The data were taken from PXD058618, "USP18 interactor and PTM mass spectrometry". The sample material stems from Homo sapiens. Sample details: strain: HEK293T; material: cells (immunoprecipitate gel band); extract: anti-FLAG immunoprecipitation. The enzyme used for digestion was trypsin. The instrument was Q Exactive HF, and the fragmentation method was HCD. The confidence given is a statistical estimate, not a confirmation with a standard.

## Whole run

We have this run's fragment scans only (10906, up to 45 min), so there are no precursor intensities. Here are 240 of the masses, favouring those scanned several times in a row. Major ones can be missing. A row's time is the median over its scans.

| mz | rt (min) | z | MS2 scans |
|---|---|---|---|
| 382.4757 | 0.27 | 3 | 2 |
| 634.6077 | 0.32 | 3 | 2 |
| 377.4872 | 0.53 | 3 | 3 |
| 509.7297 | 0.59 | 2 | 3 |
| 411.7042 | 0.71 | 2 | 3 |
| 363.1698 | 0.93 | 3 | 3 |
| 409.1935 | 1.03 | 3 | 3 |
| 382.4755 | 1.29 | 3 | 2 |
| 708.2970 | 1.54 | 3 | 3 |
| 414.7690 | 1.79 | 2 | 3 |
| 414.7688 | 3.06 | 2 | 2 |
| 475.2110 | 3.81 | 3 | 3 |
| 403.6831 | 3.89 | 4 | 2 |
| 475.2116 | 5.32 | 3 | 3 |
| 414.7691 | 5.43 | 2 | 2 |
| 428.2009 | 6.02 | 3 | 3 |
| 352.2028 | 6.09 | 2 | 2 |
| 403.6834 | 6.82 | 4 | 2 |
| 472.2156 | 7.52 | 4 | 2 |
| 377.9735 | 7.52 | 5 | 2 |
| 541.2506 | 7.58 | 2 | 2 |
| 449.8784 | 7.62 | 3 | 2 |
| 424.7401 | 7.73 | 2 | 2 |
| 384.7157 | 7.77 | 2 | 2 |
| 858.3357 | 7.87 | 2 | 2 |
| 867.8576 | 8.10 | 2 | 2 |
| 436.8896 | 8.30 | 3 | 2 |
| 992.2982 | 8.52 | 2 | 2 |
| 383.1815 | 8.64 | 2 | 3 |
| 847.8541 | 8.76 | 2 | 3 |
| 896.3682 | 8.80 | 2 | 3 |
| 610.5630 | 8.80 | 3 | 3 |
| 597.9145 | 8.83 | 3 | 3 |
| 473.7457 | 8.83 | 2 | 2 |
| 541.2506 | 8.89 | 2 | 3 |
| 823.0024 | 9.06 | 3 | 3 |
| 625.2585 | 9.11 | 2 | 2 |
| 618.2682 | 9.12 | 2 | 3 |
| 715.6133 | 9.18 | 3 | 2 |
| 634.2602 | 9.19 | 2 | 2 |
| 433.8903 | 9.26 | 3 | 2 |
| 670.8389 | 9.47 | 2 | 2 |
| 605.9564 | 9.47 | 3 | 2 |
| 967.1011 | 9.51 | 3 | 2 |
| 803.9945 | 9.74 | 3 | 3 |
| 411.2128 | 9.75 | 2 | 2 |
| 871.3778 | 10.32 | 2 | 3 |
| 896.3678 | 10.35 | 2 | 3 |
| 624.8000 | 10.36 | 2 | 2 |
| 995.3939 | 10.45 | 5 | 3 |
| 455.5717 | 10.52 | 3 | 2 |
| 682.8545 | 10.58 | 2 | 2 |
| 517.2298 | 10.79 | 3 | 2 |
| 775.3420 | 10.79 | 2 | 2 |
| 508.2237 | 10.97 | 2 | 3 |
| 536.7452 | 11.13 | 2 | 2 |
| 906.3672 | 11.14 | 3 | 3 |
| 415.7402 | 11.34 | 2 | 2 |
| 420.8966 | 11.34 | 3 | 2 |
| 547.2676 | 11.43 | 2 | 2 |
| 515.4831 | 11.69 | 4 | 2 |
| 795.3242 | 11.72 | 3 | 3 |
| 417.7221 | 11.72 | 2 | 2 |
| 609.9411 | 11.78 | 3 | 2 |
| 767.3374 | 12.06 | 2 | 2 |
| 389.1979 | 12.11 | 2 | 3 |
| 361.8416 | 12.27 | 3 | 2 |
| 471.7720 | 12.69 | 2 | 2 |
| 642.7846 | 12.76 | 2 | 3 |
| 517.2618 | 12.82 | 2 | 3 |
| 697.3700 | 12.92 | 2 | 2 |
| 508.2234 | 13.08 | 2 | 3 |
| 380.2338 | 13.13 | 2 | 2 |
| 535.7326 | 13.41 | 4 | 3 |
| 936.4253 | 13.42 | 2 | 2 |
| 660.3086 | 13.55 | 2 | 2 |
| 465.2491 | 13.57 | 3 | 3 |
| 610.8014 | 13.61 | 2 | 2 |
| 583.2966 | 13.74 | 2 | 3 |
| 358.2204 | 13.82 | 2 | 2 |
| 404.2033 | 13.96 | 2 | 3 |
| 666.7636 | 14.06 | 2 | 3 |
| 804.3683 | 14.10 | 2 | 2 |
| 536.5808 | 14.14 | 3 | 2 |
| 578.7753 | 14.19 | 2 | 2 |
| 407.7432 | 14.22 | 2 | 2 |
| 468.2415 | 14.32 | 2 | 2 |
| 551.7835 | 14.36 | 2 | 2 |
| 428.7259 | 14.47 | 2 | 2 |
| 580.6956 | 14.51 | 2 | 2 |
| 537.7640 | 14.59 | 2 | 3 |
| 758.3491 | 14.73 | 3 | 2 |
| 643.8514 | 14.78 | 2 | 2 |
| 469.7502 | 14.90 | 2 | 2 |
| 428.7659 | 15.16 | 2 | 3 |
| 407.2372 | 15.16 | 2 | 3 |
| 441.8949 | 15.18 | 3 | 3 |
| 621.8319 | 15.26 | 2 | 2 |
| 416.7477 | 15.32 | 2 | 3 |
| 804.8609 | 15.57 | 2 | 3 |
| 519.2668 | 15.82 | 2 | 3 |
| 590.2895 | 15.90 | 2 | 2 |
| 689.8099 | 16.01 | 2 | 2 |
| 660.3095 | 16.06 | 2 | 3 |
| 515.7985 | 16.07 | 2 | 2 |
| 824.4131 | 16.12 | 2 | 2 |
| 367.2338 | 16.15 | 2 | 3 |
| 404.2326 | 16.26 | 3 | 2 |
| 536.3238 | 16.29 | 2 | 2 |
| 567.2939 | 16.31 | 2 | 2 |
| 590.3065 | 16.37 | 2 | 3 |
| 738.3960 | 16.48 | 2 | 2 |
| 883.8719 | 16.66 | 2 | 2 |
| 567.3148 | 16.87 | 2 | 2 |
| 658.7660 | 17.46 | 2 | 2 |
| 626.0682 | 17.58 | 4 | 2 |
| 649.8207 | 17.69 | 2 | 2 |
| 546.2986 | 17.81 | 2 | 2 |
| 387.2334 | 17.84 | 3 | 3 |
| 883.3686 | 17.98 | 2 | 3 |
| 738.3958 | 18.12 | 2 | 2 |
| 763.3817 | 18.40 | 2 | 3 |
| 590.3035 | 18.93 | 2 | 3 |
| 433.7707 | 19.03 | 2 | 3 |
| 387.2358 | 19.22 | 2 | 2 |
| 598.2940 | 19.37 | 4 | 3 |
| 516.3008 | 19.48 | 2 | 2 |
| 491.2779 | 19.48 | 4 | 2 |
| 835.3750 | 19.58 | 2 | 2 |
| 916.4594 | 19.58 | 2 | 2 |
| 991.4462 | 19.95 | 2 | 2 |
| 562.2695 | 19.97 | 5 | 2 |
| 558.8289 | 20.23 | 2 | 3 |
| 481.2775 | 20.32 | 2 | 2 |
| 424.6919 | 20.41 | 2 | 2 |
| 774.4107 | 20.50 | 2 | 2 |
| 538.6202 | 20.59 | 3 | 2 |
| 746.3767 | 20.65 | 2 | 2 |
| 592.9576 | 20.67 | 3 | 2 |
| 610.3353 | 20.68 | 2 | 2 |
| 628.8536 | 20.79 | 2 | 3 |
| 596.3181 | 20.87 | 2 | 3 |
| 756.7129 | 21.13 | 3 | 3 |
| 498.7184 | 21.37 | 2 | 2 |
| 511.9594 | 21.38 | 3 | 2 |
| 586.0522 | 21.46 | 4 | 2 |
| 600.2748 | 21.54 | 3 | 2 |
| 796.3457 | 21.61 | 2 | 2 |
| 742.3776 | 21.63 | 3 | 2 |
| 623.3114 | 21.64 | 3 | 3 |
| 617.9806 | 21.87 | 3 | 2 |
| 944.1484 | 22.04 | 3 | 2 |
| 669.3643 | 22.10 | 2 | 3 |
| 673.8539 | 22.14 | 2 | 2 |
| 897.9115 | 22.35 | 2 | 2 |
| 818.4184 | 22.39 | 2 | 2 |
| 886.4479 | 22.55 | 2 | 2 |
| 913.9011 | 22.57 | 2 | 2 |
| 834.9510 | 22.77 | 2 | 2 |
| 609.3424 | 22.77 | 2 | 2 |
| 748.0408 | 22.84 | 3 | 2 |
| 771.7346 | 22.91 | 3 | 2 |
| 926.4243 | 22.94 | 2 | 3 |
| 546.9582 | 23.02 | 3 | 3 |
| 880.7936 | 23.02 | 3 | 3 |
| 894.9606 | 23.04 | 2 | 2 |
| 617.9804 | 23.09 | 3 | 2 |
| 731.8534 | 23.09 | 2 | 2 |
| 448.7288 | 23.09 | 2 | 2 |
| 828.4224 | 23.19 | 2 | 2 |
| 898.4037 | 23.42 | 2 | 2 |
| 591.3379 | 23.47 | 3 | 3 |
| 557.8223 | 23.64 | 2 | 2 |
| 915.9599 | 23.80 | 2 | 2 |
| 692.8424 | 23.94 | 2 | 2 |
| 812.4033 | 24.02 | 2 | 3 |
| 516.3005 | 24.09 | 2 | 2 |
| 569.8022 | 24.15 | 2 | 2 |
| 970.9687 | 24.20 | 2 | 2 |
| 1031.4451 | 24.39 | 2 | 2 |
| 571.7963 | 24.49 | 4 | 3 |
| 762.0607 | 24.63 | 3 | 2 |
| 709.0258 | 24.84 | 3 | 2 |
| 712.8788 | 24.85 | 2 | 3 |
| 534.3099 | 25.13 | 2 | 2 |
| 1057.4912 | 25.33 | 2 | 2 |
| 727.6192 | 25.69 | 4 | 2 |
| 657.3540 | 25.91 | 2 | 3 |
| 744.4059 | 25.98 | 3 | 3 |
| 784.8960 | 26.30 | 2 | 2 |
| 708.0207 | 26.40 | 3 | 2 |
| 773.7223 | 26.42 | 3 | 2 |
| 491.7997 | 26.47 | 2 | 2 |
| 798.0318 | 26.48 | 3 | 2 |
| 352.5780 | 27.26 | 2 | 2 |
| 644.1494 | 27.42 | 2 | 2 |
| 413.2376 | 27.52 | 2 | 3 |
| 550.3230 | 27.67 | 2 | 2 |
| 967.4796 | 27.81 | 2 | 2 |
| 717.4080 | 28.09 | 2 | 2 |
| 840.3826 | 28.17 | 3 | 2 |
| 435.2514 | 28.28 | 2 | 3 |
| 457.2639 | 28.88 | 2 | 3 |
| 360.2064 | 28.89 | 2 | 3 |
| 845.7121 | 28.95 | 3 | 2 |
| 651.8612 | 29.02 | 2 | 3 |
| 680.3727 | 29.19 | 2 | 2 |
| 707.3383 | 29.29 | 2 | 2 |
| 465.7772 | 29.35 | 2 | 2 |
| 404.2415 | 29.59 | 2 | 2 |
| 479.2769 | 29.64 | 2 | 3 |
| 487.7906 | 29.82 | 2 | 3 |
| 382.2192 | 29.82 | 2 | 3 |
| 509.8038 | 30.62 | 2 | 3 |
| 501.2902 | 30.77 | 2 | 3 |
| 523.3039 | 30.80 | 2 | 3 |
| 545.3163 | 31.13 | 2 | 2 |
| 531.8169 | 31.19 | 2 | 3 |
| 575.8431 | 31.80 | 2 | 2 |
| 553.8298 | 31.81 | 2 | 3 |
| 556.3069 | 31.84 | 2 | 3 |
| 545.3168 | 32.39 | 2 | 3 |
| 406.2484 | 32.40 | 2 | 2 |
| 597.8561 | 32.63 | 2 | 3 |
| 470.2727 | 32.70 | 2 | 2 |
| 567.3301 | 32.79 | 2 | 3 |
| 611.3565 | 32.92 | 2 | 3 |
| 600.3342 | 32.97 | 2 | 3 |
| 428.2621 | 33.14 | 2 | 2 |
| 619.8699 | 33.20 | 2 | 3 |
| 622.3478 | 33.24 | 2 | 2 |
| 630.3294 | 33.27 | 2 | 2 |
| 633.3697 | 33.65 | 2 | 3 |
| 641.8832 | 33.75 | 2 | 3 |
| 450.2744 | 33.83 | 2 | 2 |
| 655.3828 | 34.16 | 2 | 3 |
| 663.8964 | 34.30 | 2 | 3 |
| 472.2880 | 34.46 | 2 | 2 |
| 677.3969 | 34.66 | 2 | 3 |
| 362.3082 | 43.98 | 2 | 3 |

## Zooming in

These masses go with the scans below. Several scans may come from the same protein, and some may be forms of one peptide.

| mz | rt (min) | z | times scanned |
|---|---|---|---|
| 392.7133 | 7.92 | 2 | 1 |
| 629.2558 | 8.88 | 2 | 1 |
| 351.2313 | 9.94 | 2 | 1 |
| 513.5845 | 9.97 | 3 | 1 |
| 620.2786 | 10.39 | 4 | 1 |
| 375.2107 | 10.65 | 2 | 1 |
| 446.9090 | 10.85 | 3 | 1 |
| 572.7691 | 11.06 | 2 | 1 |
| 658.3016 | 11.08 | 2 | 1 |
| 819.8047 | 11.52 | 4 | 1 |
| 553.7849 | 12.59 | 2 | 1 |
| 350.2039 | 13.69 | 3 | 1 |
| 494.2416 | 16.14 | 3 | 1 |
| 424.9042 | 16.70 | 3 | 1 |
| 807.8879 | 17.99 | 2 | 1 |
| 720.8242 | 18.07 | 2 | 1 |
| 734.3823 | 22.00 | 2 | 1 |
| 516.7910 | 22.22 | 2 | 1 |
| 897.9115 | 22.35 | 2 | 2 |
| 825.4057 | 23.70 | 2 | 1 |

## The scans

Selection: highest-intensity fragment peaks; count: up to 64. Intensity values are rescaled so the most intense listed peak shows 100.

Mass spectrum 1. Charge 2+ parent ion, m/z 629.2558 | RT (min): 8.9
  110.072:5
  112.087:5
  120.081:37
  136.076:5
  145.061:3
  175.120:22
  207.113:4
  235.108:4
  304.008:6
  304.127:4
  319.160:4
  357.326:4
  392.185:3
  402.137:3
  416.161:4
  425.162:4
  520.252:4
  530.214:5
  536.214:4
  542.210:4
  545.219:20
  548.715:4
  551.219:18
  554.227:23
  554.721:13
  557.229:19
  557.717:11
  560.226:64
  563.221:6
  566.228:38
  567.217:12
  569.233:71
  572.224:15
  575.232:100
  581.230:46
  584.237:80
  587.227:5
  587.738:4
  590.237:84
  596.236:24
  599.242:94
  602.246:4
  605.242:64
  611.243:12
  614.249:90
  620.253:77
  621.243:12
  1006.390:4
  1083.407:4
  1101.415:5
Ions assigned: no assignments
First choice: no confident match

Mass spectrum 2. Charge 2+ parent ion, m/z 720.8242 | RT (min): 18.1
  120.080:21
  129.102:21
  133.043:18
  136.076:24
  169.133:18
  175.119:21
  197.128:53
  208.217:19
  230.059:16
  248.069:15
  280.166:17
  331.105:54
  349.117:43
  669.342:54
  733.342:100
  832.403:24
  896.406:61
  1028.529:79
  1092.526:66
Ions assigned: a(1) = 133.043 | imm(Y) = 136.076 | int PV-CO = 169.133 | y(1) = 175.119 | int PV = 197.128 | b(2)-H2O = 230.059 | b(2) = 248.069 | b(3)-H2O = 331.105 | b(3) = 349.117 | y(5)-CH4SO = 669.342 | y(5) = 733.342 | y(6)-CH4SO = 832.403 | y(6) = 896.406 | y(8)-CH4SO = 1028.529 | y(8) = 1092.526
First choice: C(+57.02)STPVYPWM(+15.99)QR
Chance of being right: 98%
From: Homeobox protein Hox-B6 (HOXB6, P17509)

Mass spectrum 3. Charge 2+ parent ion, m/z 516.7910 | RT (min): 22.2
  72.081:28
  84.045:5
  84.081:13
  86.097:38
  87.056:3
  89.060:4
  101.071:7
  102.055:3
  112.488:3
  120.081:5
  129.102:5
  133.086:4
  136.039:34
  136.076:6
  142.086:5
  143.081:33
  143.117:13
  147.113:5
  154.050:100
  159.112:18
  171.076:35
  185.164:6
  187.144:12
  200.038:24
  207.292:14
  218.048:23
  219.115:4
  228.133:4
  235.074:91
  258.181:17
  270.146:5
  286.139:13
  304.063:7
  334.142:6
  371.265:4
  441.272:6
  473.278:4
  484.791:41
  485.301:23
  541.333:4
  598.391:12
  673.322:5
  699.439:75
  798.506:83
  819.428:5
Ions assigned: no assignments
First choice: no reliable match

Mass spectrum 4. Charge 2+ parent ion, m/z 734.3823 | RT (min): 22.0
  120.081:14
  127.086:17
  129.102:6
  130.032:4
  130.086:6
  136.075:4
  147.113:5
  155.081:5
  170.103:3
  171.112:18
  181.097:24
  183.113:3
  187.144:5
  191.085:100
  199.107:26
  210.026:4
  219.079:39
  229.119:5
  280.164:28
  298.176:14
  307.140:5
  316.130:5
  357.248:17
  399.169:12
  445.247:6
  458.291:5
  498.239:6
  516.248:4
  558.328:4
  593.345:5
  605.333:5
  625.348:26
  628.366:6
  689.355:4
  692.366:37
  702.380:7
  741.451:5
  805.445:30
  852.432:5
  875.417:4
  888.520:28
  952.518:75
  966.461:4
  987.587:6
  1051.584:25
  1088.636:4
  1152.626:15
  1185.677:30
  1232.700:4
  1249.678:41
Ions assigned: imm(F) = 120.081 | y(1)-H2O = 129.102 | y(1)-NH3 = 130.086 | y(1) = 147.113 | b(2)-CH4SO = 155.081 | int PT-CO = 171.112 | int PT-H2O = 181.097 | a(2) = 191.085 | int PT = 199.107 | b(2) = 219.079 | int PTV-H2O = 280.164 | int PTV = 298.176 | b(3) = 316.130 | y(3) = 357.248 | b(4)-H2O = 399.169 | int PTVF = 445.247 | y(4) = 458.291 | b(5)-H2O = 498.239 | b(5) = 516.248 | int PTVFL = 558.328 | y(11)-CH4SO²⁺ = 593.345 | y(5) = 605.333 | y(11)²⁺ = 625.348 | y(6)-CH4SO = 628.366 | y(6) = 692.366 | precursor-CH4SO²⁺ = 702.380 | y(7)-CH4SO = 741.451 | y(7) = 805.445 | y(8)-CH4SO = 888.520 | y(8) = 952.518 | y(9)-CH4SO = 987.587 | y(9) = 1051.584 | y(10)-CH4SO = 1088.636 | y(10) = 1152.626 | y(11) = 1249.678
First choice: M(+15.99)APTVFLSM(+15.99)TPLK
Chance of being right: 99%
From: Sideroflexin-4 (SFXN4, Q6P4A7)

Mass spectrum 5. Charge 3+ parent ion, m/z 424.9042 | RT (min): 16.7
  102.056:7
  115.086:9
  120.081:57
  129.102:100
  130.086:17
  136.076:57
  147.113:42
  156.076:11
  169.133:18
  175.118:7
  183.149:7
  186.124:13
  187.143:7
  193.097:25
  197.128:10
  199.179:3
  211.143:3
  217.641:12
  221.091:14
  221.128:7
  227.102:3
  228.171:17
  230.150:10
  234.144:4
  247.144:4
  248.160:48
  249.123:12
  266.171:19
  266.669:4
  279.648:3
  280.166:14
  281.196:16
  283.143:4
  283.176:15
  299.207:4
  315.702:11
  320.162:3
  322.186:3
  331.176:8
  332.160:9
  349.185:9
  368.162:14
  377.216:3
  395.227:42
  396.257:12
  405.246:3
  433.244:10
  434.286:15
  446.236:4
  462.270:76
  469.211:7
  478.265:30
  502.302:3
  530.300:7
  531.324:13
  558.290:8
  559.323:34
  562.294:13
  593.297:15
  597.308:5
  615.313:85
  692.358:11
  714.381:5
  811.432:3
Ions assigned: imm(F) = 120.081 | y(1)-H2O = 129.102 | y(1)-NH3 = 130.086 | imm(Y) = 136.076 | y(1) = 147.113 | int PV-CO = 169.133 | b(2) = 186.124 | int GY-CO = 193.097 | int PV = 197.128 | int GY = 221.091 | int FT-CO = 221.128 | y(2)-H2O = 230.150 | y(2) = 248.160 | int FT = 249.123 | y(4)²⁺ = 279.648 | b(5)²⁺ = 280.166 | b(3)-H2O = 281.196 | b(3) = 299.207 | int VGY = 320.162 | int GYF = 368.162 | y(3)-H2O = 377.216 | y(3) = 395.227 | int KIY = 405.246 | b(4) = 462.270 | int GYFT = 469.211 | int KIYP = 502.302 | a(5) = 531.324 | y(4) = 558.290 | b(5) = 559.323 | y(5)-H2O = 597.308 | y(5) = 615.313 | y(6) = 714.381 | y(7) = 811.432
First choice: GKIYPVGYFTK
Chance of being right: 99%
From: Corneodesmosin (CDSN, Q15517), a common contaminant

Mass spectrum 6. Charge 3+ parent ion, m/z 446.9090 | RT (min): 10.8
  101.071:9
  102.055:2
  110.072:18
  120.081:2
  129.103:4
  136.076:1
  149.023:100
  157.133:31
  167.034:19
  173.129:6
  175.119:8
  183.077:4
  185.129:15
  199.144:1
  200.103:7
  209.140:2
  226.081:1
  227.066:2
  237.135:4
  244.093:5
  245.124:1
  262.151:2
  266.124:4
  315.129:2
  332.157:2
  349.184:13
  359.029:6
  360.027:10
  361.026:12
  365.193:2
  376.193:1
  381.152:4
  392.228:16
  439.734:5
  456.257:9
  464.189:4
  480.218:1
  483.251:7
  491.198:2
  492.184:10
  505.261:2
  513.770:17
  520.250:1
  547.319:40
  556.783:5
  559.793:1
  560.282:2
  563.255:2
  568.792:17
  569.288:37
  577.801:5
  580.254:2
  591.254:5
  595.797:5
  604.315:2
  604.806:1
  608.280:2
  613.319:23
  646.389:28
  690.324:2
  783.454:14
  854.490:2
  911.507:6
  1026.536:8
Ions assigned: imm(Q) = 101.071 | imm(H) = 110.072 | a(2) = 157.133 | y(1) = 175.119 | b(2) = 185.129 | int VV = 199.144 | int AQ = 200.103 | int HV-CO = 209.140 | int HV = 237.135 | int QD = 244.093 | y(2)-NH3 = 245.124 | y(2) = 262.151 | int GAH = 266.124 | int AQD = 315.129 | y(3)-NH3 = 332.157 | y(3) = 349.184 | int GAHV = 365.193 | int DGAH = 381.152 | y(7)²⁺ = 392.228 | y(9)²⁺ = 456.257 | y(10)-NH3²⁺ = 505.261 | y(10)²⁺ = 513.770 | y(5) = 547.319 | y(11)-H2O²⁺ = 568.792 | y(11)-NH3²⁺ = 569.288 | y(11)²⁺ = 577.801 | y(12)-H2O²⁺ = 604.315 | y(12)-NH3²⁺ = 604.806 | y(12)²⁺ = 613.319 | y(6) = 646.389 | y(7) = 783.454 | y(8) = 854.490 | y(9) = 911.507 | y(10) = 1026.536
First choice: LAQDGAHVVVSSR
Chance of being right: 99%
From: Dehydrogenase/reductase SDR family member 4 (DHRS4, Q9BTZ2)

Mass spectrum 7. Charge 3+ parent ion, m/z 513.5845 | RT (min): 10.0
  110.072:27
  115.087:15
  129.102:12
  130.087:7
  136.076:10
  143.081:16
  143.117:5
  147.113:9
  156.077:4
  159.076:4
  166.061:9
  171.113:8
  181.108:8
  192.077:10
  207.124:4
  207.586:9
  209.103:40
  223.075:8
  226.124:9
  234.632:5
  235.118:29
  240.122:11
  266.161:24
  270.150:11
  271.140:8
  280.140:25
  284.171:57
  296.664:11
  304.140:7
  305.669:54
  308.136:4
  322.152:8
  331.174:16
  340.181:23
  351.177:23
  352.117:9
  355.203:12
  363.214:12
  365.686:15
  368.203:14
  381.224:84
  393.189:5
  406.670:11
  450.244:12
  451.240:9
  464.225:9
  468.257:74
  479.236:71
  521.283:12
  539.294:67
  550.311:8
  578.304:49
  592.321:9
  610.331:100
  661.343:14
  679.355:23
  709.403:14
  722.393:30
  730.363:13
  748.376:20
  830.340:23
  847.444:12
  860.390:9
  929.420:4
Ions assigned: imm(H) = 110.072 | int AA-CO = 115.087 | y(1)-H2O = 129.102 | y(1)-NH3 = 130.087 | int AA = 143.081 | int VA-CO = 143.117 | y(1) = 147.113 | int AS = 159.076 | int VA = 171.113 | a(2) = 181.108 | int PH-CO = 207.124 | b(2) = 209.103 | y(4)²⁺ = 234.632 | int PH = 235.118 | b(5)²⁺ = 240.122 | y(2)-H2O = 266.161 | y(5)²⁺ = 270.150 | int AAQ = 271.140 | b(3) = 280.140 | y(2) = 284.171 | y(6)-H2O²⁺ = 296.664 | int SPH-H2O = 304.140 | y(6)²⁺ = 305.669 | int SPH = 322.152 | b(7)-H2O²⁺ = 331.174 | b(7)²⁺ = 340.181 | b(4) = 351.177 | int VTC(+47.98) = 352.117 | y(7)²⁺ = 355.203 | y(3)-H2O = 363.214 | y(3) = 381.224 | int ASPH = 393.189 | b(8)-H2O²⁺ = 406.670 | y(4)-H2O = 450.244 | a(5) = 451.240 | y(4) = 468.257 | b(5) = 479.236 | y(5)-H2O = 521.283 | y(5) = 539.294 | a(6) = 550.311 | b(6) = 578.304 | y(6)-H2O = 592.321 | y(6) = 610.331 | b(7)-H2O = 661.343 | b(7) = 679.355 | y(7) = 709.403 | b(8) = 830.340 | y(8) = 860.390 | b(9) = 929.420
First choice: AHAAQVTC(+47.98)VAASPHK
Chance of being right: 90%
From: Methylosome protein WDR77 (WDR77, Q9BQA1)

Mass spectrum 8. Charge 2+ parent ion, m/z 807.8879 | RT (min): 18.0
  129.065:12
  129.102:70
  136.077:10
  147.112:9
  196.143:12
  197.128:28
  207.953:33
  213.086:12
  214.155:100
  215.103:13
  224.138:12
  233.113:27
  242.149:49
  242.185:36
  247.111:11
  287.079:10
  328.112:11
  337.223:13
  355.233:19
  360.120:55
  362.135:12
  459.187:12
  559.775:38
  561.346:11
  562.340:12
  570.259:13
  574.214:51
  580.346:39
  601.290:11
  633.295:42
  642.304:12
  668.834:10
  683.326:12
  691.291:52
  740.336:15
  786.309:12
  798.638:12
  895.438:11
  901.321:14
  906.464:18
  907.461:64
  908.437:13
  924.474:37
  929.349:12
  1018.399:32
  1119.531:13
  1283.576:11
Ions assigned: int PD = 213.086 | a(2) = 214.155 | y(2)-H2O = 215.103 | b(2)-H2O = 224.138 | y(2) = 233.113 | b(2) = 242.149 | int LK = 242.185 | int M(+15.99)V = 247.111 | int PDD = 328.112 | b(3)-H2O = 337.223 | b(3) = 355.233 | int PDM(+15.99) = 360.120 | int DM(+15.99)V = 362.135 | int PDM(+15.99)V = 459.187 | b(10)-H2O²⁺ = 559.775 | int PDM(+15.99)VD = 574.214 | b(5)-NH3 = 580.346 | b(11)-H2O²⁺ = 633.295 | b(11)²⁺ = 642.304 | b(12)-NH3²⁺ = 683.326 | y(6) = 691.291 | b(13)-H2O²⁺ = 740.336 | b(8)-H2O = 906.464 | b(8)-NH3 = 907.461 | b(8) = 924.474 | y(9) = 1018.399 | b(10)-NH3 = 1119.531 | b(11) = 1283.576
First choice: QILKNPDDPDM(+15.99)VDV
Chance of being right: 90%
From: Filaggrin (FLG, P20930), a common contaminant

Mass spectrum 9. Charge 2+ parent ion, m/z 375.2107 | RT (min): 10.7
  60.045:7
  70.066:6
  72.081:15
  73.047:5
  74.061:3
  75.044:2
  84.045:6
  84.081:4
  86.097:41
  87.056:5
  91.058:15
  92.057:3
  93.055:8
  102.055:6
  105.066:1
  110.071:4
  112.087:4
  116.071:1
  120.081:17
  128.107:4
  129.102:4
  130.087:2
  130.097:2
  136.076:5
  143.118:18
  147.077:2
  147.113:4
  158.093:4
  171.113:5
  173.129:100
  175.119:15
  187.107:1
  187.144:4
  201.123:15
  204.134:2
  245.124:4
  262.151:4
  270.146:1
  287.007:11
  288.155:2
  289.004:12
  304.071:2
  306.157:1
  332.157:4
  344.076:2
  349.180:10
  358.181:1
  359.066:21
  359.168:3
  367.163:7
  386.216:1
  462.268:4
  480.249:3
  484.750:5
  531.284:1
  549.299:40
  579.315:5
Ions assigned: a(1) = 60.045 | imm(L/I) = 86.097 | imm(R-NH3) = 112.087 | y(1)-NH3 = 158.093 | a(2) = 173.129 | y(1) = 175.119 | b(2) = 201.123 | y(2)-NH3 = 245.124 | y(2) = 262.151 | b(3)-H2O = 270.146 | b(3) = 288.155 | y(3)-NH3 = 332.157 | y(3) = 349.180 | y(4) = 462.268 | y(5)-H2O = 531.284 | y(5) = 549.299
First choice: SISLSSR
Chance of being right: 30%
Next best: SLSLSSR - 30%; SLSISSR - 30%
The sequence fits with Ile and with Leu.
From: Fibrous sheath-interacting protein 2 (FSIP2, Q5CZC0)

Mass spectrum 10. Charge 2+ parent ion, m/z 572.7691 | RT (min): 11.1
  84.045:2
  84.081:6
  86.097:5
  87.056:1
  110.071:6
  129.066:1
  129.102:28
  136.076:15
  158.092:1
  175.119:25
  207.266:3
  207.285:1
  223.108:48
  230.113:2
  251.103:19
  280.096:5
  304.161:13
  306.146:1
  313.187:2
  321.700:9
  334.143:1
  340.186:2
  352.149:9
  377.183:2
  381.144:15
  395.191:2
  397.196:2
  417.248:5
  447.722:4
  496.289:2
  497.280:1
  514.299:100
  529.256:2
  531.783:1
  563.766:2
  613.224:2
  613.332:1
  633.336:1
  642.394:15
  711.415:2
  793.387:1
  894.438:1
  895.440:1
Ions assigned: imm(E-H2O) = 84.045 | imm(K-NH3) = 84.081 | imm(L/I) = 86.097 | imm(Y) = 136.076 | y(1)-NH3 = 158.092 | y(1) = 175.119 | a(2) = 223.108 | b(2) = 251.103 | int C(+47.98)K = 280.096 | y(2) = 304.161 | y(5)-NH3²⁺ = 313.187 | y(5)²⁺ = 321.700 | b(3)-H2O = 334.143 | int PLE = 340.186 | b(3) = 352.149 | int TC(+47.98)K = 381.144 | y(6)²⁺ = 397.196 | y(3) = 417.248 | y(7)²⁺ = 447.722 | y(4)-H2O = 496.289 | y(4)-NH3 = 497.280 | y(4) = 514.299 | y(8)²⁺ = 529.256 | precursor-H2O²⁺ = 563.766 | b(5)-H2O = 613.224 | y(5) = 642.394 | y(6) = 793.387 | y(7) = 894.438 | y(7) isotope = 895.440
First choice: SYTC(+47.98)KPLER
Chance of being right: 90%
From: Sideroflexin-4 (SFXN4, Q6P4A7)

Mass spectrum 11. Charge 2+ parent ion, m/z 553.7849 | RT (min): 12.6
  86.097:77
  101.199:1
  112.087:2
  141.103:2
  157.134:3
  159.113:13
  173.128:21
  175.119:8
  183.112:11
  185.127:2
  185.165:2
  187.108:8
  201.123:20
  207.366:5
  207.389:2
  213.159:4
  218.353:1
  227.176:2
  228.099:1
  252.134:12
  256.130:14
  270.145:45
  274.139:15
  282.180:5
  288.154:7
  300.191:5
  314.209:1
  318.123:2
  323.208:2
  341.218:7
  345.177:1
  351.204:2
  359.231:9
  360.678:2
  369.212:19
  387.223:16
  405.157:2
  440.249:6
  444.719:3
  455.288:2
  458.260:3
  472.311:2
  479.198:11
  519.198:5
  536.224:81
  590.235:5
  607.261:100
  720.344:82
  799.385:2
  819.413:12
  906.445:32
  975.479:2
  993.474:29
Ions assigned: imm(L/I) = 86.097 | imm(R-NH3) = 112.087 | int LA-CO = 157.134 | int SV-CO = 159.113 | a(2) = 173.128 | y(1) = 175.119 | b(2)-H2O = 183.112 | int LA = 185.127 | int VL-CO = 185.165 | int SV = 187.108 | b(2) = 201.123 | int VL = 213.159 | int SSV-H2O = 256.130 | b(3)-H2O = 270.145 | int SSV = 274.139 | int SVL-H2O = 282.180 | b(3) = 288.154 | int SVL = 300.191 | y(2)-NH3 = 318.123 | int VLAG = 341.218 | a(4) = 359.231 | y(7)²⁺ = 360.678 | b(4)-H2O = 369.212 | b(4) = 387.223 | y(3)-NH3 = 405.157 | y(9)-H2O²⁺ = 444.719 | y(4) = 479.198 | y(5)-NH3 = 519.198 | y(5) = 536.224 | y(6)-NH3 = 590.235 | y(6) = 607.261 | y(7) = 720.344 | y(8) = 819.413 | y(9) = 906.445 | y(10) = 993.474
First choice: ISSVLAGGSC(+57.02)R
Chance of being right: 99%
From: Keratin, type I cytoskeletal 14 (KRT14, P02533) (or a close relative), a common contaminant

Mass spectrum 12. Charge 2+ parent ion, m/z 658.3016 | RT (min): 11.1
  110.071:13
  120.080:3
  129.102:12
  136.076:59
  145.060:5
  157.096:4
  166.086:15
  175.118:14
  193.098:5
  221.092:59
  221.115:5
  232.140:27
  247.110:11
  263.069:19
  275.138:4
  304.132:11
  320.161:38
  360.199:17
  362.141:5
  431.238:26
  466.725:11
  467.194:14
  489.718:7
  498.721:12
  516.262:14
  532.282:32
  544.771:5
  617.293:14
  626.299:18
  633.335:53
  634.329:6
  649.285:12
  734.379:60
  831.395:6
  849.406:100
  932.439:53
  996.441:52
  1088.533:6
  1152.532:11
Ions assigned: int GV-CO = 129.102 | imm(Y) = 136.076 | int GV = 157.096 | y(1) = 175.118 | a(2) = 193.098 | b(2) = 221.092 | y(2) = 232.140 | int VM(+15.99) = 247.110 | int M(+15.99)D = 263.069 | int GVM(+15.99) = 304.132 | b(3) = 320.161 | y(3) = 360.199 | int VM(+15.99)D = 362.141 | y(4) = 431.238 | y(9)-CH4SO²⁺ = 466.725 | b(4) = 467.194 | y(9)-H2O²⁺ = 489.718 | y(9)²⁺ = 498.721 | y(5) = 532.282 | precursor-CH4SO²⁺ = 626.299 | y(6) = 633.335 | y(7) = 734.379 | y(8)-H2O = 831.395 | y(8) = 849.406 | y(9)-CH4SO = 932.439 | y(9) = 996.441 | y(11)-CH4SO = 1088.533 | y(11) = 1152.532
First choice: YGVM(+15.99)DTTTAQGR
Chance of being right: 99%
From: Dehydrogenase/reductase SDR family member 7B (DHRS7B, Q6IAN0)

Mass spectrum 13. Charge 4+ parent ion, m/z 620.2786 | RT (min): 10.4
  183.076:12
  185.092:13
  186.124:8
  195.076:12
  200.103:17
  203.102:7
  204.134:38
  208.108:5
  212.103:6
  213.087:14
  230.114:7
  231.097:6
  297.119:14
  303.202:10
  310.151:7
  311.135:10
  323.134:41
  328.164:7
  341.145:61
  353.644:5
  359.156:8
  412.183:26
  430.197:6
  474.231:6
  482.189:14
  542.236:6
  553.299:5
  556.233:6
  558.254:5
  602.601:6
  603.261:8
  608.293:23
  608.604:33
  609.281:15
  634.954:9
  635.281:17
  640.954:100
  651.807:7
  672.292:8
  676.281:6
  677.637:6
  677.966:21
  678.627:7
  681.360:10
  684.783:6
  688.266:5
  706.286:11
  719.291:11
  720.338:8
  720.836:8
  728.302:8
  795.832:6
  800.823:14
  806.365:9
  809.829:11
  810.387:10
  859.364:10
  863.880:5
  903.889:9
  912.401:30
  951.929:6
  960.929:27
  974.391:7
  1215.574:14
Ions assigned: int SP = 185.092 | y(2)-H2O = 186.124 | int QA = 200.103 | a(2) = 203.102 | y(2) = 204.134 | int TQ-H2O = 212.103 | b(2)-H2O = 213.087 | int TQ = 230.114 | b(2) = 231.097 | y(3) = 303.202 | int QAQ = 328.164 | b(3)-H2O = 341.145 | b(3) = 359.156 | b(4)-H2O = 412.183 | b(4) = 430.197 | y(8)²⁺ = 474.231 | int PPDGD = 482.189 | y(5) = 553.299 | b(5) = 558.254 | y(11)²⁺ = 608.293 | y(17)³⁺ = 608.604 | y(18)³⁺ = 640.954 | y(12)²⁺ = 651.807 | y(6) = 681.360 | y(13)²⁺ = 720.338 | y(13)²⁺ isotope = 720.836 | y(15)²⁺ = 806.365 | y(16)²⁺ = 863.880 | y(17)-NH3²⁺ = 903.889 | y(17)²⁺ = 912.401 | y(18)-H2O²⁺ = 951.929 | y(18)²⁺ = 960.929 | y(11) = 1215.574
First choice: ETQAQPPDGDHSPGNHEQSYVGK
Chance of being right: 99%
From: Peroxisomal membrane protein PEX16 (PEX16, Q9Y5Y5)

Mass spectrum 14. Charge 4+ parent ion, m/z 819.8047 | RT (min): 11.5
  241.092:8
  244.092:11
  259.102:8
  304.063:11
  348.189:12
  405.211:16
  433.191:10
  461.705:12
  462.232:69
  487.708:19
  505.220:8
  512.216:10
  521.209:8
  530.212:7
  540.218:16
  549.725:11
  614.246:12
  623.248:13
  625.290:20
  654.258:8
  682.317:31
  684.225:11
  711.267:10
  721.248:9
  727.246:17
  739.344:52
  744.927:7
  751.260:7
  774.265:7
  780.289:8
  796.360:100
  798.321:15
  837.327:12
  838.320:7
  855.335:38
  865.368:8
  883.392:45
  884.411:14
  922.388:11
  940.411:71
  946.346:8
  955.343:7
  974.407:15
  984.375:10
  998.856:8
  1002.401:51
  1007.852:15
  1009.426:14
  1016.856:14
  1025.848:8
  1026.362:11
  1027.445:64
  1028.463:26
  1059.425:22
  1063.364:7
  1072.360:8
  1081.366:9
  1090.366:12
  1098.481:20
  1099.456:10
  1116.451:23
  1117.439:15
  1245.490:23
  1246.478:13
Ions assigned: no assignments
First choice: unknown

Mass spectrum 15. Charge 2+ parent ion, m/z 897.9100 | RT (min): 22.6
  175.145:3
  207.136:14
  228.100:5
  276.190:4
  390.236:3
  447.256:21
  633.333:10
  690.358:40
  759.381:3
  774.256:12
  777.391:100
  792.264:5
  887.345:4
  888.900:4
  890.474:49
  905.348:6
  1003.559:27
Ions assigned: no assignments
First choice: unknown

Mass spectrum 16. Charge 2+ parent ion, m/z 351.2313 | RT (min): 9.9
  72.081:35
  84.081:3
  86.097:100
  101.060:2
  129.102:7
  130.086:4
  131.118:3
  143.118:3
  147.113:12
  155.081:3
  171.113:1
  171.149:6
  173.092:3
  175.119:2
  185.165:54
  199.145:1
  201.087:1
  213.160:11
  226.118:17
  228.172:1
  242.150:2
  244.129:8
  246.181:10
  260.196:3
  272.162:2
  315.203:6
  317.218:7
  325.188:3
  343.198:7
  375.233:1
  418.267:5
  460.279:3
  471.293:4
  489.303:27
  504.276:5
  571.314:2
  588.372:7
Ions assigned: imm(V) = 72.081 | imm(K-NH3) = 84.081 | imm(L/I) = 86.097 | y(1)-H2O = 129.102 | y(1)-NH3 = 130.086 | int VA-CO = 143.118 | y(1) = 147.113 | int AT-H2O = 155.081 | int VA = 171.113 | int AT = 173.092 | a(2) = 185.165 | b(2) = 213.160 | int ATA-H2O = 226.118 | y(2)-H2O = 228.172 | int ATA = 244.129 | y(2) = 246.181 | int VAT = 272.162 | y(3) = 317.218 | int VATA = 343.198 | y(4) = 418.267 | y(5)-H2O = 471.293 | y(5) = 489.303 | y(6) = 588.372
First choice: LVATAVK
Chance of being right: 99%
From: Dehydrogenase/reductase SDR family member 4 (DHRS4, Q9BTZ2)

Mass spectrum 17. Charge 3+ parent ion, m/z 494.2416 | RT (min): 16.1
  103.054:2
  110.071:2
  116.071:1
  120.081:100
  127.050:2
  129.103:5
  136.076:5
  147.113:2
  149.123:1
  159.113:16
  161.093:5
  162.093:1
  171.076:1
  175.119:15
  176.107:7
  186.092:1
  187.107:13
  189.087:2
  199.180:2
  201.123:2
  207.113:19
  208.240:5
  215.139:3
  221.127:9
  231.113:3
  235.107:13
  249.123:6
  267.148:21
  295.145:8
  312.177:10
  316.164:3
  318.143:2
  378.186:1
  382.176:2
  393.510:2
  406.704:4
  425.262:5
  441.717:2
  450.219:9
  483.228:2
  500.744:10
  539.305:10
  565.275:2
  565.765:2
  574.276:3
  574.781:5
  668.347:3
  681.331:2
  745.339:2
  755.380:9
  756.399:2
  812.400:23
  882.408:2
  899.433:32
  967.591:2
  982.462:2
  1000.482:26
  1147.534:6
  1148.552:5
Ions assigned: imm(H) = 110.071 | imm(F) = 120.081 | a(2) = 159.113 | int TS-CO = 161.093 | int TS-H2O = 171.076 | y(1) = 175.119 | b(2) = 187.107 | int TS = 189.087 | int SF-CO = 207.113 | int FT-CO = 221.127 | int FT-H2O = 231.113 | int SF = 235.107 | int FT = 249.123 | int FF-CO = 267.148 | int FF = 295.145 | y(2) = 312.177 | b(3)-H2O = 316.164 | int SFF = 382.176 | y(7)²⁺ = 406.704 | y(3) = 425.262 | y(8)²⁺ = 450.219 | y(9)²⁺ = 500.744 | y(4) = 539.305 | y(10)-H2O²⁺ = 565.275 | y(10)-NH3²⁺ = 565.765 | y(10)²⁺ = 574.276 | y(5) = 668.347 | y(6) = 755.380 | y(7) = 812.400 | y(8)-NH3 = 882.408 | y(8) = 899.433 | y(9)-H2O = 982.462 | y(9) = 1000.482
First choice: VSFFTSGSENLHR
Chance of being right: 99%
From: 2-oxoglutarate and iron-dependent oxygenase domain-containing protein 3 (OGFOD3, Q6PK18)

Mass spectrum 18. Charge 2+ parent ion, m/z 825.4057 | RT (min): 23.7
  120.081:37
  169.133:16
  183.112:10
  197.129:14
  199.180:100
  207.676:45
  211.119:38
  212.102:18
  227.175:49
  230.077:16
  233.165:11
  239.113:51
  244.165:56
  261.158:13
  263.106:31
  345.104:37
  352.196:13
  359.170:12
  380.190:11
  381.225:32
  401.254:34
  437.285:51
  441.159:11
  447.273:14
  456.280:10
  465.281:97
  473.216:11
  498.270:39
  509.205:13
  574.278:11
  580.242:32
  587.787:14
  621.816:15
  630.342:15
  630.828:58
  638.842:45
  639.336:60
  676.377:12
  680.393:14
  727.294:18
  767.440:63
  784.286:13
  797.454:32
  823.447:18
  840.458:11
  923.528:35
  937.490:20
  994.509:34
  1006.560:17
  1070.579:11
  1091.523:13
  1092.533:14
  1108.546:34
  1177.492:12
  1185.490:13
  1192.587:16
Ions assigned: imm(F) = 120.081 | y(2) = 244.165 | y(3) = 381.225 | b(4) = 509.205 | b(5) = 580.242 | y(7) = 767.440 | y(9) = 923.528 | y(10)-CH4SO = 1006.560
First choice: LPFC(+47.98)AM(+15.99)GVSSVIHPK
Chance of being right: 85%
Next best: something unlisted - 15%
From: Oxygen-dependent coproporphyrinogen-III oxidase, mitochondrial (CPOX, P36551)

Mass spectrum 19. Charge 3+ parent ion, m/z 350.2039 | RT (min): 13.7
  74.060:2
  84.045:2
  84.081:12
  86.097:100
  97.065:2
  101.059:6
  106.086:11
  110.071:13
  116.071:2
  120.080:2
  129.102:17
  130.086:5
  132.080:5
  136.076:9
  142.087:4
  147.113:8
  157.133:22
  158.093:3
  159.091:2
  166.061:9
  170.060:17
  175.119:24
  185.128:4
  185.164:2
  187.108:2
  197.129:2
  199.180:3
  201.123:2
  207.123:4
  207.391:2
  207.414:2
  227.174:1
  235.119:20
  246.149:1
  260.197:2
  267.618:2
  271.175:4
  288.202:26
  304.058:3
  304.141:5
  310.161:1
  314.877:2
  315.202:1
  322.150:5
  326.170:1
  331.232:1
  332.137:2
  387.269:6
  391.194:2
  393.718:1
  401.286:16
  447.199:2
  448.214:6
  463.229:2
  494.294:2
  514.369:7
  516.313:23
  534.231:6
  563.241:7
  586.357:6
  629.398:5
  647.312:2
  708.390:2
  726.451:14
Ions assigned: imm(L/I) = 86.097 | imm(H) = 110.071 | y(1)-NH3 = 158.093 | y(1) = 175.119 | int IL-CO = 199.180 | int PH-CO = 207.123 | int IL = 227.174 | int PH = 235.119 | b(5)²⁺ = 267.618 | y(2)-NH3 = 271.175 | y(2) = 288.202 | b(3)-H2O = 304.141 | y(5)²⁺ = 315.202 | b(3) = 322.150 | int PDI = 326.170 | y(3) = 401.286 | int PHPD = 447.199 | int HPDI = 463.229 | y(4) = 514.369 | b(5) = 534.231 | y(5) = 629.398 | b(6) = 647.312 | y(6) = 726.451
First choice: SPHPDILIR isolated at M+1
Chance of being right: 99%
From: Dehydrodolichyl diphosphate synthase complex subunit DHDDS (DHDDS, Q86SQ9)

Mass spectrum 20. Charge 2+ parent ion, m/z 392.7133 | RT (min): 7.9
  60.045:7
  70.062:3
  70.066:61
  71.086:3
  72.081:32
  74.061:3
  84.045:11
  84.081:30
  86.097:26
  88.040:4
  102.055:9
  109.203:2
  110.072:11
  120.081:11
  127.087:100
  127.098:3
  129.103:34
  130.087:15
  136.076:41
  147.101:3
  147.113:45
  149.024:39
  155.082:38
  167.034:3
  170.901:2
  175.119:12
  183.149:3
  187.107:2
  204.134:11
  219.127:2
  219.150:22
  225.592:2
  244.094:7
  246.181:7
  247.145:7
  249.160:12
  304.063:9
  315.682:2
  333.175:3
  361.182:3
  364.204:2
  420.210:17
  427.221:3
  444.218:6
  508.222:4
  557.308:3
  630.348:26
Ions assigned: imm(S) = 60.045 | imm(P) = 70.066 | imm(E-H2O) = 84.045 | imm(K-NH3) = 84.081 | imm(L/I) = 86.097 | imm(E) = 102.055 | a(2) = 127.087 | y(1)-H2O = 129.103 | y(1)-NH3 = 130.087 | y(1) = 147.113 | b(2) = 155.082 | y(2)-NH3 = 187.107 | y(2) = 204.134 | y(3) = 333.175 | y(7)²⁺ = 364.204 | y(4) = 420.210 | int PISE = 427.221 | y(6) = 630.348
First choice: GPPISEGK
Chance of being right: 99%
From: Corneodesmosin (CDSN, Q15517), a common contaminant

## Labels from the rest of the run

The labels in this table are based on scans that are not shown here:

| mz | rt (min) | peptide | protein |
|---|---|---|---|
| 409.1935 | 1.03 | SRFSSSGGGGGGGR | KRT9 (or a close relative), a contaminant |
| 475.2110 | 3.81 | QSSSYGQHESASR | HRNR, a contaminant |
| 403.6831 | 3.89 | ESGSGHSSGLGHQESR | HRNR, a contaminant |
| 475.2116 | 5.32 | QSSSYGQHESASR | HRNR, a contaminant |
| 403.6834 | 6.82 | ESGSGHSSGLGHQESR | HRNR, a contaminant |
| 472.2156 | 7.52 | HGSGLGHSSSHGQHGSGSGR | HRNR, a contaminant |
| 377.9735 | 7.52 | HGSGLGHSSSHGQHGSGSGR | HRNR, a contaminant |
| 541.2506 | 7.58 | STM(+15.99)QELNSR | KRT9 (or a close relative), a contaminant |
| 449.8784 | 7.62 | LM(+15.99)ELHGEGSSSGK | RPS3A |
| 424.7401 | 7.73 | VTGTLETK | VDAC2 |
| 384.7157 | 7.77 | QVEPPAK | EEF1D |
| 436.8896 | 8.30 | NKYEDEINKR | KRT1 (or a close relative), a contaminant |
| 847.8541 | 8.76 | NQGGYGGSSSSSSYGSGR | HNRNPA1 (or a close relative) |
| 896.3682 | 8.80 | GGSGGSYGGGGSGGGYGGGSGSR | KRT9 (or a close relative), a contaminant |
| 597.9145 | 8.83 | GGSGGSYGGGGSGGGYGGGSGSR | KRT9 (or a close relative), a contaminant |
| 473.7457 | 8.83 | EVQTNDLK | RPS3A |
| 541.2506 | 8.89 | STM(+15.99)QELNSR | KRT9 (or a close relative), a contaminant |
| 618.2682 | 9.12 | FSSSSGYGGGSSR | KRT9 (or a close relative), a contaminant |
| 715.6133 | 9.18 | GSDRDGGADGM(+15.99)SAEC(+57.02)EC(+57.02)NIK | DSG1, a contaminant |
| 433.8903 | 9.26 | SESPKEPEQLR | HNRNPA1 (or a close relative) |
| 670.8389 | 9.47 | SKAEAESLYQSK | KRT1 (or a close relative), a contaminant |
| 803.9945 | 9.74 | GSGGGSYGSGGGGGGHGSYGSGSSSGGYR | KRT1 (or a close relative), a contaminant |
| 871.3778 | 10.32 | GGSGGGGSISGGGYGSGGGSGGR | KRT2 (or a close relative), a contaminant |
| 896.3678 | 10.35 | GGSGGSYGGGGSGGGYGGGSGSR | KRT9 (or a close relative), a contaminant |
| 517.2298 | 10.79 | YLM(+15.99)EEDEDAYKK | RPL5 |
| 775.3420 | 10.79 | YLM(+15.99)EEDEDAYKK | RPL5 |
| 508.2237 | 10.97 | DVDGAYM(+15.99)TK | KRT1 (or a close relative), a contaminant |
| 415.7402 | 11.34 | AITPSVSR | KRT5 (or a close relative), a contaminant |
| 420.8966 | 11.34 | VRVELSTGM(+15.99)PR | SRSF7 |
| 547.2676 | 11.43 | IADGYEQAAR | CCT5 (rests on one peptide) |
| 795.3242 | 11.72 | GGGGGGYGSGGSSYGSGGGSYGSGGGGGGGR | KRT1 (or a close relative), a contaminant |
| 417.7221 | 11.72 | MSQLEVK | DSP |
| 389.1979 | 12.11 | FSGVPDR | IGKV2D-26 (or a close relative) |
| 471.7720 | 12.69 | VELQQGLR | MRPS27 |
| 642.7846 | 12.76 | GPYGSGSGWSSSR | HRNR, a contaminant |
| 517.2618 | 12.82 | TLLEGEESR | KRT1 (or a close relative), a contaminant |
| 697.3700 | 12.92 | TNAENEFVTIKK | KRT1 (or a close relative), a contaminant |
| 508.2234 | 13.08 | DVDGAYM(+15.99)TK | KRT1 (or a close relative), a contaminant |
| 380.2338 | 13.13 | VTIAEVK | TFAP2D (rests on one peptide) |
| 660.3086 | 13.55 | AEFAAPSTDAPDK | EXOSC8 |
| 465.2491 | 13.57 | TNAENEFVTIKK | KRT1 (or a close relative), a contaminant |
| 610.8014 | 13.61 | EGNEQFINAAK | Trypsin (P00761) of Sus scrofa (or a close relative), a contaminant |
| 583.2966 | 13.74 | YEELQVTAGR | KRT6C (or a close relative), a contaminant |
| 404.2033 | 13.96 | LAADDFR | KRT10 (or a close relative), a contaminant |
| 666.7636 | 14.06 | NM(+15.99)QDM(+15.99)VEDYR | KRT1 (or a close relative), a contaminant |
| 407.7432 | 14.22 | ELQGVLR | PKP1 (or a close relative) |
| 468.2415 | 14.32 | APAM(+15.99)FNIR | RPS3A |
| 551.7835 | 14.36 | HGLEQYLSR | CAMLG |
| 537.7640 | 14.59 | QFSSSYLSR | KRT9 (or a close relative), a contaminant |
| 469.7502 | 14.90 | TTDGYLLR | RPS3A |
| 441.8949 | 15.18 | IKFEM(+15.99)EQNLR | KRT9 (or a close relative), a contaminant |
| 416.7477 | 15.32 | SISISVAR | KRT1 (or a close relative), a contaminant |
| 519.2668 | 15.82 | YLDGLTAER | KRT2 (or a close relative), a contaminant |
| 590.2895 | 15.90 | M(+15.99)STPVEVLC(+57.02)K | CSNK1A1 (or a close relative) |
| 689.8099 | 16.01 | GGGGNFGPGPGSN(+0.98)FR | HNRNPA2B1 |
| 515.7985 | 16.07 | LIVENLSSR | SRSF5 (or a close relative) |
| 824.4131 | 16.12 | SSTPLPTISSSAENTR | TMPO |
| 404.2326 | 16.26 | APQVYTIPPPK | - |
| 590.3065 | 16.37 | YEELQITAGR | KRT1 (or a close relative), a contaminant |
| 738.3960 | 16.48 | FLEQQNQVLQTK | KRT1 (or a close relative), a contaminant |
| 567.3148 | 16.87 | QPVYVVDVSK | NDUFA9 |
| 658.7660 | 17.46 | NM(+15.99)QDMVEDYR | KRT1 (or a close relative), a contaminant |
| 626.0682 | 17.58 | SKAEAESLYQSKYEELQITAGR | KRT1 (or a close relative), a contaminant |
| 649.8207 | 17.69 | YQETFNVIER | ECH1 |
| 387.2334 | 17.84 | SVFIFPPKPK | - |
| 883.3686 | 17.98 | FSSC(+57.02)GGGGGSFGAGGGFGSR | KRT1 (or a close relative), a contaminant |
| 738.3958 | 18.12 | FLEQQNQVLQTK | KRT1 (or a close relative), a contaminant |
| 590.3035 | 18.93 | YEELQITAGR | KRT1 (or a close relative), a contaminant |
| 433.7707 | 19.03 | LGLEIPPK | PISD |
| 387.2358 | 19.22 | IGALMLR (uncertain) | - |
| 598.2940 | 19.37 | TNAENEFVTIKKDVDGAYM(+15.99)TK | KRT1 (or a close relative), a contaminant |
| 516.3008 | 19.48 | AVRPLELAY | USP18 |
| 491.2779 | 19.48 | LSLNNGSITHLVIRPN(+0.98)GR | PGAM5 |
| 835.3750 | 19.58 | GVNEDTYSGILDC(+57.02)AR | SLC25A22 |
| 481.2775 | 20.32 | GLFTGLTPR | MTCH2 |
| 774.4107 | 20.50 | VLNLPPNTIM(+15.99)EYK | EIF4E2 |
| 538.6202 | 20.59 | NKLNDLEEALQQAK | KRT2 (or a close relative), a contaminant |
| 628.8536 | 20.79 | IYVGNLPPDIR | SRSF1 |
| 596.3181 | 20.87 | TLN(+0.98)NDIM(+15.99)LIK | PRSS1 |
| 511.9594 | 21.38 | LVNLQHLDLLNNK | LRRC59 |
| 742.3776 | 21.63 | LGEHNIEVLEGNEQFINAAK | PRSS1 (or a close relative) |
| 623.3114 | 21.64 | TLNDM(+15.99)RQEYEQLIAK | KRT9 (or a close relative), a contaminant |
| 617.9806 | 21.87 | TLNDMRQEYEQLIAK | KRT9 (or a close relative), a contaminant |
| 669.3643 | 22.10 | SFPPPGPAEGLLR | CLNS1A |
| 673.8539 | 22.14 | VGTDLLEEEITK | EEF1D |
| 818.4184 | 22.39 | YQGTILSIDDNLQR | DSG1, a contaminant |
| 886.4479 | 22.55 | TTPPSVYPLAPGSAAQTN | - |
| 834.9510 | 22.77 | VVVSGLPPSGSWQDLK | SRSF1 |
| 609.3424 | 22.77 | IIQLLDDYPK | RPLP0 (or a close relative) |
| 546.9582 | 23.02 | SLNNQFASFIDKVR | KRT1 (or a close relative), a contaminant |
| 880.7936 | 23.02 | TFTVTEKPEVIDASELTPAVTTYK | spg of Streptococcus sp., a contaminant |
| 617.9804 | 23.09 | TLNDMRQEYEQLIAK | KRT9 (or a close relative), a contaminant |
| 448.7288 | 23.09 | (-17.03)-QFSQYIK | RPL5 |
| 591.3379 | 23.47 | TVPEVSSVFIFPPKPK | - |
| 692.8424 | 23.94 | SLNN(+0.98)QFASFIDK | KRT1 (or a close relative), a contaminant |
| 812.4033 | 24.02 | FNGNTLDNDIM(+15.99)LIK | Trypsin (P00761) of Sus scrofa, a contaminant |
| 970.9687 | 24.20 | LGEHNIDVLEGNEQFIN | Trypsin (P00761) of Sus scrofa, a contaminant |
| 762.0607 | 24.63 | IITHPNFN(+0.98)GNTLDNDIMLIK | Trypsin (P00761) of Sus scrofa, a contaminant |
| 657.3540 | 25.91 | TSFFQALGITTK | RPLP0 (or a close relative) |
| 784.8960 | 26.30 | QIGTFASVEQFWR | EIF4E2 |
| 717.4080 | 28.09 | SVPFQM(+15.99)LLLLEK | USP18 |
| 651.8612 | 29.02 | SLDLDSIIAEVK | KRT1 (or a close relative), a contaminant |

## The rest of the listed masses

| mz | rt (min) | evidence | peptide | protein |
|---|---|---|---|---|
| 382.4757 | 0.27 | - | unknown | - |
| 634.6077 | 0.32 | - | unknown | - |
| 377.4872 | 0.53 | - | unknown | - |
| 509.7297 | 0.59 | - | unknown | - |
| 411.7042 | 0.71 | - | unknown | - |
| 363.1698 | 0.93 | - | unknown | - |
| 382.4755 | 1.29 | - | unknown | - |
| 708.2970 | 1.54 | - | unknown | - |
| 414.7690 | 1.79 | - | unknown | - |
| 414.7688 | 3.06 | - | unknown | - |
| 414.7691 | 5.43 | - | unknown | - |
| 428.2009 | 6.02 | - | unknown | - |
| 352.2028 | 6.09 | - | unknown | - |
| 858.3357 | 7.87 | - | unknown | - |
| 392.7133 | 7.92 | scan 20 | GPPISEGK | CDSN, a contaminant |
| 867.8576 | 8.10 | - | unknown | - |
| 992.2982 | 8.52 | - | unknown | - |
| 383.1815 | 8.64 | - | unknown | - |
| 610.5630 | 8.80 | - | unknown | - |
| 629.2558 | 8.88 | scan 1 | unknown | - |
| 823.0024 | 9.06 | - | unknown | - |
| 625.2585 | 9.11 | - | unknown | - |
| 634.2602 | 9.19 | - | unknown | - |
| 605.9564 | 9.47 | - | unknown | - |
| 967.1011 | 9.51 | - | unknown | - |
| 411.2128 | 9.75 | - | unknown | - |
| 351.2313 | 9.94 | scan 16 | LVATAVK | DHRS4 |
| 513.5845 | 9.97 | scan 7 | AHAAQVTC(+47.98)VAASPHK | WDR77 |
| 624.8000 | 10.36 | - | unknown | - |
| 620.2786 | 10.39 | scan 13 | ETQAQPPDGDHSPGNHEQSYVGK | PEX16 |
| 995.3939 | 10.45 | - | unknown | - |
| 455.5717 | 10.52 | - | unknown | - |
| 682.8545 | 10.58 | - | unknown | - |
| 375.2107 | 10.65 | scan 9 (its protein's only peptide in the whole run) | SISLSSR (I or L uncertain) | FSIP2 (rests on one peptide) |
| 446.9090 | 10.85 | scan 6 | LAQDGAHVVVSSR | DHRS4 |
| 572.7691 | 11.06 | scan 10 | SYTC(+47.98)KPLER | SFXN4 |
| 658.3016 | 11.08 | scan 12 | YGVM(+15.99)DTTTAQGR | DHRS7B |
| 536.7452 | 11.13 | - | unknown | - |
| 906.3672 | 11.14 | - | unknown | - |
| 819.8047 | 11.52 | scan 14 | unknown | - |
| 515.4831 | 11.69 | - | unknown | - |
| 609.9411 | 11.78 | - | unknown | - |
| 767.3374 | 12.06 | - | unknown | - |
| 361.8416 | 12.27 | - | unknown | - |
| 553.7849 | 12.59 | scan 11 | ISSVLAGGSC(+57.02)R | KRT14 (or a close relative), a contaminant |
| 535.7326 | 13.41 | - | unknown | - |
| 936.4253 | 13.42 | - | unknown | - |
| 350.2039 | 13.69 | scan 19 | SPHPDILIR isolated at M+1 | DHDDS |
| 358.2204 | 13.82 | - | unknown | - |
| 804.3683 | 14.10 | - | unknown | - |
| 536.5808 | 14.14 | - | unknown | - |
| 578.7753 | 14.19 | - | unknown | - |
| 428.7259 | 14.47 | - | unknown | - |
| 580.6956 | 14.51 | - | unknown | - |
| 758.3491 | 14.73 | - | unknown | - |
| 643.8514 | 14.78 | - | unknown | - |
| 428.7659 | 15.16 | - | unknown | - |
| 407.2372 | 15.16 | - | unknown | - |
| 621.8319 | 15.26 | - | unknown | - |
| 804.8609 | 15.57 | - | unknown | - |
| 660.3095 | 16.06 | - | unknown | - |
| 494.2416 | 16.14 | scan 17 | VSFFTSGSENLHR | OGFOD3 |
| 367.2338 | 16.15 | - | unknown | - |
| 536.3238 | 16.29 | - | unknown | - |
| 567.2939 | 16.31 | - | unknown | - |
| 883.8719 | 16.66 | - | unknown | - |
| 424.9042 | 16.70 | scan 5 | GKIYPVGYFTK | CDSN, a contaminant |
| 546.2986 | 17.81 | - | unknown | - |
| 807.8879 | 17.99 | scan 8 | QILKNPDDPDM(+15.99)VDV | FLG, a contaminant |
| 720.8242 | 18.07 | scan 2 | C(+57.02)STPVYPWM(+15.99)QR | HOXB6 |
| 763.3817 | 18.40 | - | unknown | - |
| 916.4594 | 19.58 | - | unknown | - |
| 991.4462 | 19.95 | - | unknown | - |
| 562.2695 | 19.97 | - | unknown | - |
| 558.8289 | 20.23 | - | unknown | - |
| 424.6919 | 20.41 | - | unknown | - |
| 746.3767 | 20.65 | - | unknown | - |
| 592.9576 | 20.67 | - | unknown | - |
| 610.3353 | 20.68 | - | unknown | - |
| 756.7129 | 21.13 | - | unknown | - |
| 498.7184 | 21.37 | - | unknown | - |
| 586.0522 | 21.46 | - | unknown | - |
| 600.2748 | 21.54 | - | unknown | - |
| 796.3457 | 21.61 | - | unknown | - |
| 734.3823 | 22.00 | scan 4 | M(+15.99)APTVFLSM(+15.99)TPLK | SFXN4 |
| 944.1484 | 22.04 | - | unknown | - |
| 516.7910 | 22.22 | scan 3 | unknown | - |
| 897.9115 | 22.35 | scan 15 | unknown | - |
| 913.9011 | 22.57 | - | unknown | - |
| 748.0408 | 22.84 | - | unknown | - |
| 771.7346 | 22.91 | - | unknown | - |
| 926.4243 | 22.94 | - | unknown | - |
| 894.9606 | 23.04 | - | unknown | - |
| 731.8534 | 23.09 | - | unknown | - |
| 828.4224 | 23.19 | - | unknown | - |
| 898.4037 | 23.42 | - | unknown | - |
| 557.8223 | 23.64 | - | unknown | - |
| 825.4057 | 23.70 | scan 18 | LPFC(+47.98)AM(+15.99)GVSSVIHPK | CPOX |
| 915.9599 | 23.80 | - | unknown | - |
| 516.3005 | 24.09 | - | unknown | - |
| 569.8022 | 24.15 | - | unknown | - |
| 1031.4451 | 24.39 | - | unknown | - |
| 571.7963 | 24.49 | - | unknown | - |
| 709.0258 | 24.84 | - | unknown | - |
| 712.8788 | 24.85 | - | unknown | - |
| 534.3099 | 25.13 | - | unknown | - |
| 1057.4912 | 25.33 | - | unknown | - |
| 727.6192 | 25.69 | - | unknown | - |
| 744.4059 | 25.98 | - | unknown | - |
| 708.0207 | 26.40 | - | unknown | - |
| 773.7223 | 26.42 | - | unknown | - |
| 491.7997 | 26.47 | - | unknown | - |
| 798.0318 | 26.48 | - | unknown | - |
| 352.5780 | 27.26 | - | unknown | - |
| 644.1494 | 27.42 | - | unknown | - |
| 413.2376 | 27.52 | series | likely an ethoxylated polymer, in a series with steps of C2H4O | - |
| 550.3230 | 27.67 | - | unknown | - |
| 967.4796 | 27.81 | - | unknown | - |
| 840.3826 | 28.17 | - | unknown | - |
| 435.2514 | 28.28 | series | likely an ethoxylated polymer, in a series with steps of C2H4O | - |
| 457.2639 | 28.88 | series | likely an ethoxylated polymer, in a series with steps of C2H4O | - |
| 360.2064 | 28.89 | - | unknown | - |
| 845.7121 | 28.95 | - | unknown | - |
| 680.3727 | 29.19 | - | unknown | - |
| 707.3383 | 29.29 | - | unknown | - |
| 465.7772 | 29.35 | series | likely an ethoxylated polymer, in a series with steps of C2H4O | - |
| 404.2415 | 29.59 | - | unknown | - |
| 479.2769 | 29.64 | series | likely an ethoxylated polymer, in a series with steps of C2H4O | - |
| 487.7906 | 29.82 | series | likely an ethoxylated polymer, in a series with steps of C2H4O | - |
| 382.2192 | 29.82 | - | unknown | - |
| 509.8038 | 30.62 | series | likely an ethoxylated polymer, in a series with steps of C2H4O | - |
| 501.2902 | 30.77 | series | likely an ethoxylated polymer, in a series with steps of C2H4O | - |
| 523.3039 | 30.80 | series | likely an ethoxylated polymer, in a series with steps of C2H4O | - |
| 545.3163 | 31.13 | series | likely an ethoxylated polymer, in a series with steps of C2H4O | - |
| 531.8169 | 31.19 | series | likely an ethoxylated polymer, in a series with steps of C2H4O | - |
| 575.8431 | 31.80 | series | likely an ethoxylated polymer, in a series with steps of C2H4O | - |
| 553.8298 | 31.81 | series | likely an ethoxylated polymer, in a series with steps of C2H4O | - |
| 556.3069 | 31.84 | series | likely an ethoxylated polymer, in a series with steps of C2H4O | - |
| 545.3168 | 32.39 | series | likely an ethoxylated polymer, in a series with steps of C2H4O | - |
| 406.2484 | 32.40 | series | likely an ethoxylated polymer, in a series with steps of C2H4O | - |
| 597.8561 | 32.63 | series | likely an ethoxylated polymer, in a series with steps of C2H4O | - |
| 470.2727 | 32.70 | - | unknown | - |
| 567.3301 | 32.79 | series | likely an ethoxylated polymer, in a series with steps of C2H4O | - |
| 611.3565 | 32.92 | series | likely an ethoxylated polymer, in a series with steps of C2H4O | - |
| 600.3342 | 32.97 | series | likely an ethoxylated polymer, in a series with steps of C2H4O | - |
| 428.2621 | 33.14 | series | likely an ethoxylated polymer, in a series with steps of C2H4O | - |
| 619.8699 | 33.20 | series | likely an ethoxylated polymer, in a series with steps of C2H4O | - |
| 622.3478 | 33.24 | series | likely an ethoxylated polymer, in a series with steps of C2H4O | - |
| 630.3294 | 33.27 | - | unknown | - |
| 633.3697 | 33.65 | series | likely an ethoxylated polymer, in a series with steps of C2H4O | - |
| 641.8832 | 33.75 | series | likely an ethoxylated polymer, in a series with steps of C2H4O | - |
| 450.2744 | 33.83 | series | likely an ethoxylated polymer, in a series with steps of C2H4O | - |
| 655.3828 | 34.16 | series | likely an ethoxylated polymer, in a series with steps of C2H4O | - |
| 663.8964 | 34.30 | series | likely an ethoxylated polymer, in a series with steps of C2H4O | - |
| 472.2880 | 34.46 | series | likely an ethoxylated polymer, in a series with steps of C2H4O | - |
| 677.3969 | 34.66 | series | likely an ethoxylated polymer, in a series with steps of C2H4O | - |
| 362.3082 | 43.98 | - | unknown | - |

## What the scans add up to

- Scans 4 and 10: 2 peptides of Sideroflexin-4 (SFXN4, Q6P4A7). These scans cover residues 117-129 and 156-164 of its 337 residues.
- Scans 5 and 20: 2 peptides of Corneodesmosin (CDSN, Q15517), a common contaminant. These scans cover residues 316-326 and 342-349 of its 529 residues.
- Scans 6 and 16: 2 peptides of Dehydrogenase/reductase SDR family member 4 (DHRS4, Q9BTZ2). These scans cover residues 52-64 and 99-105 of its 278 residues.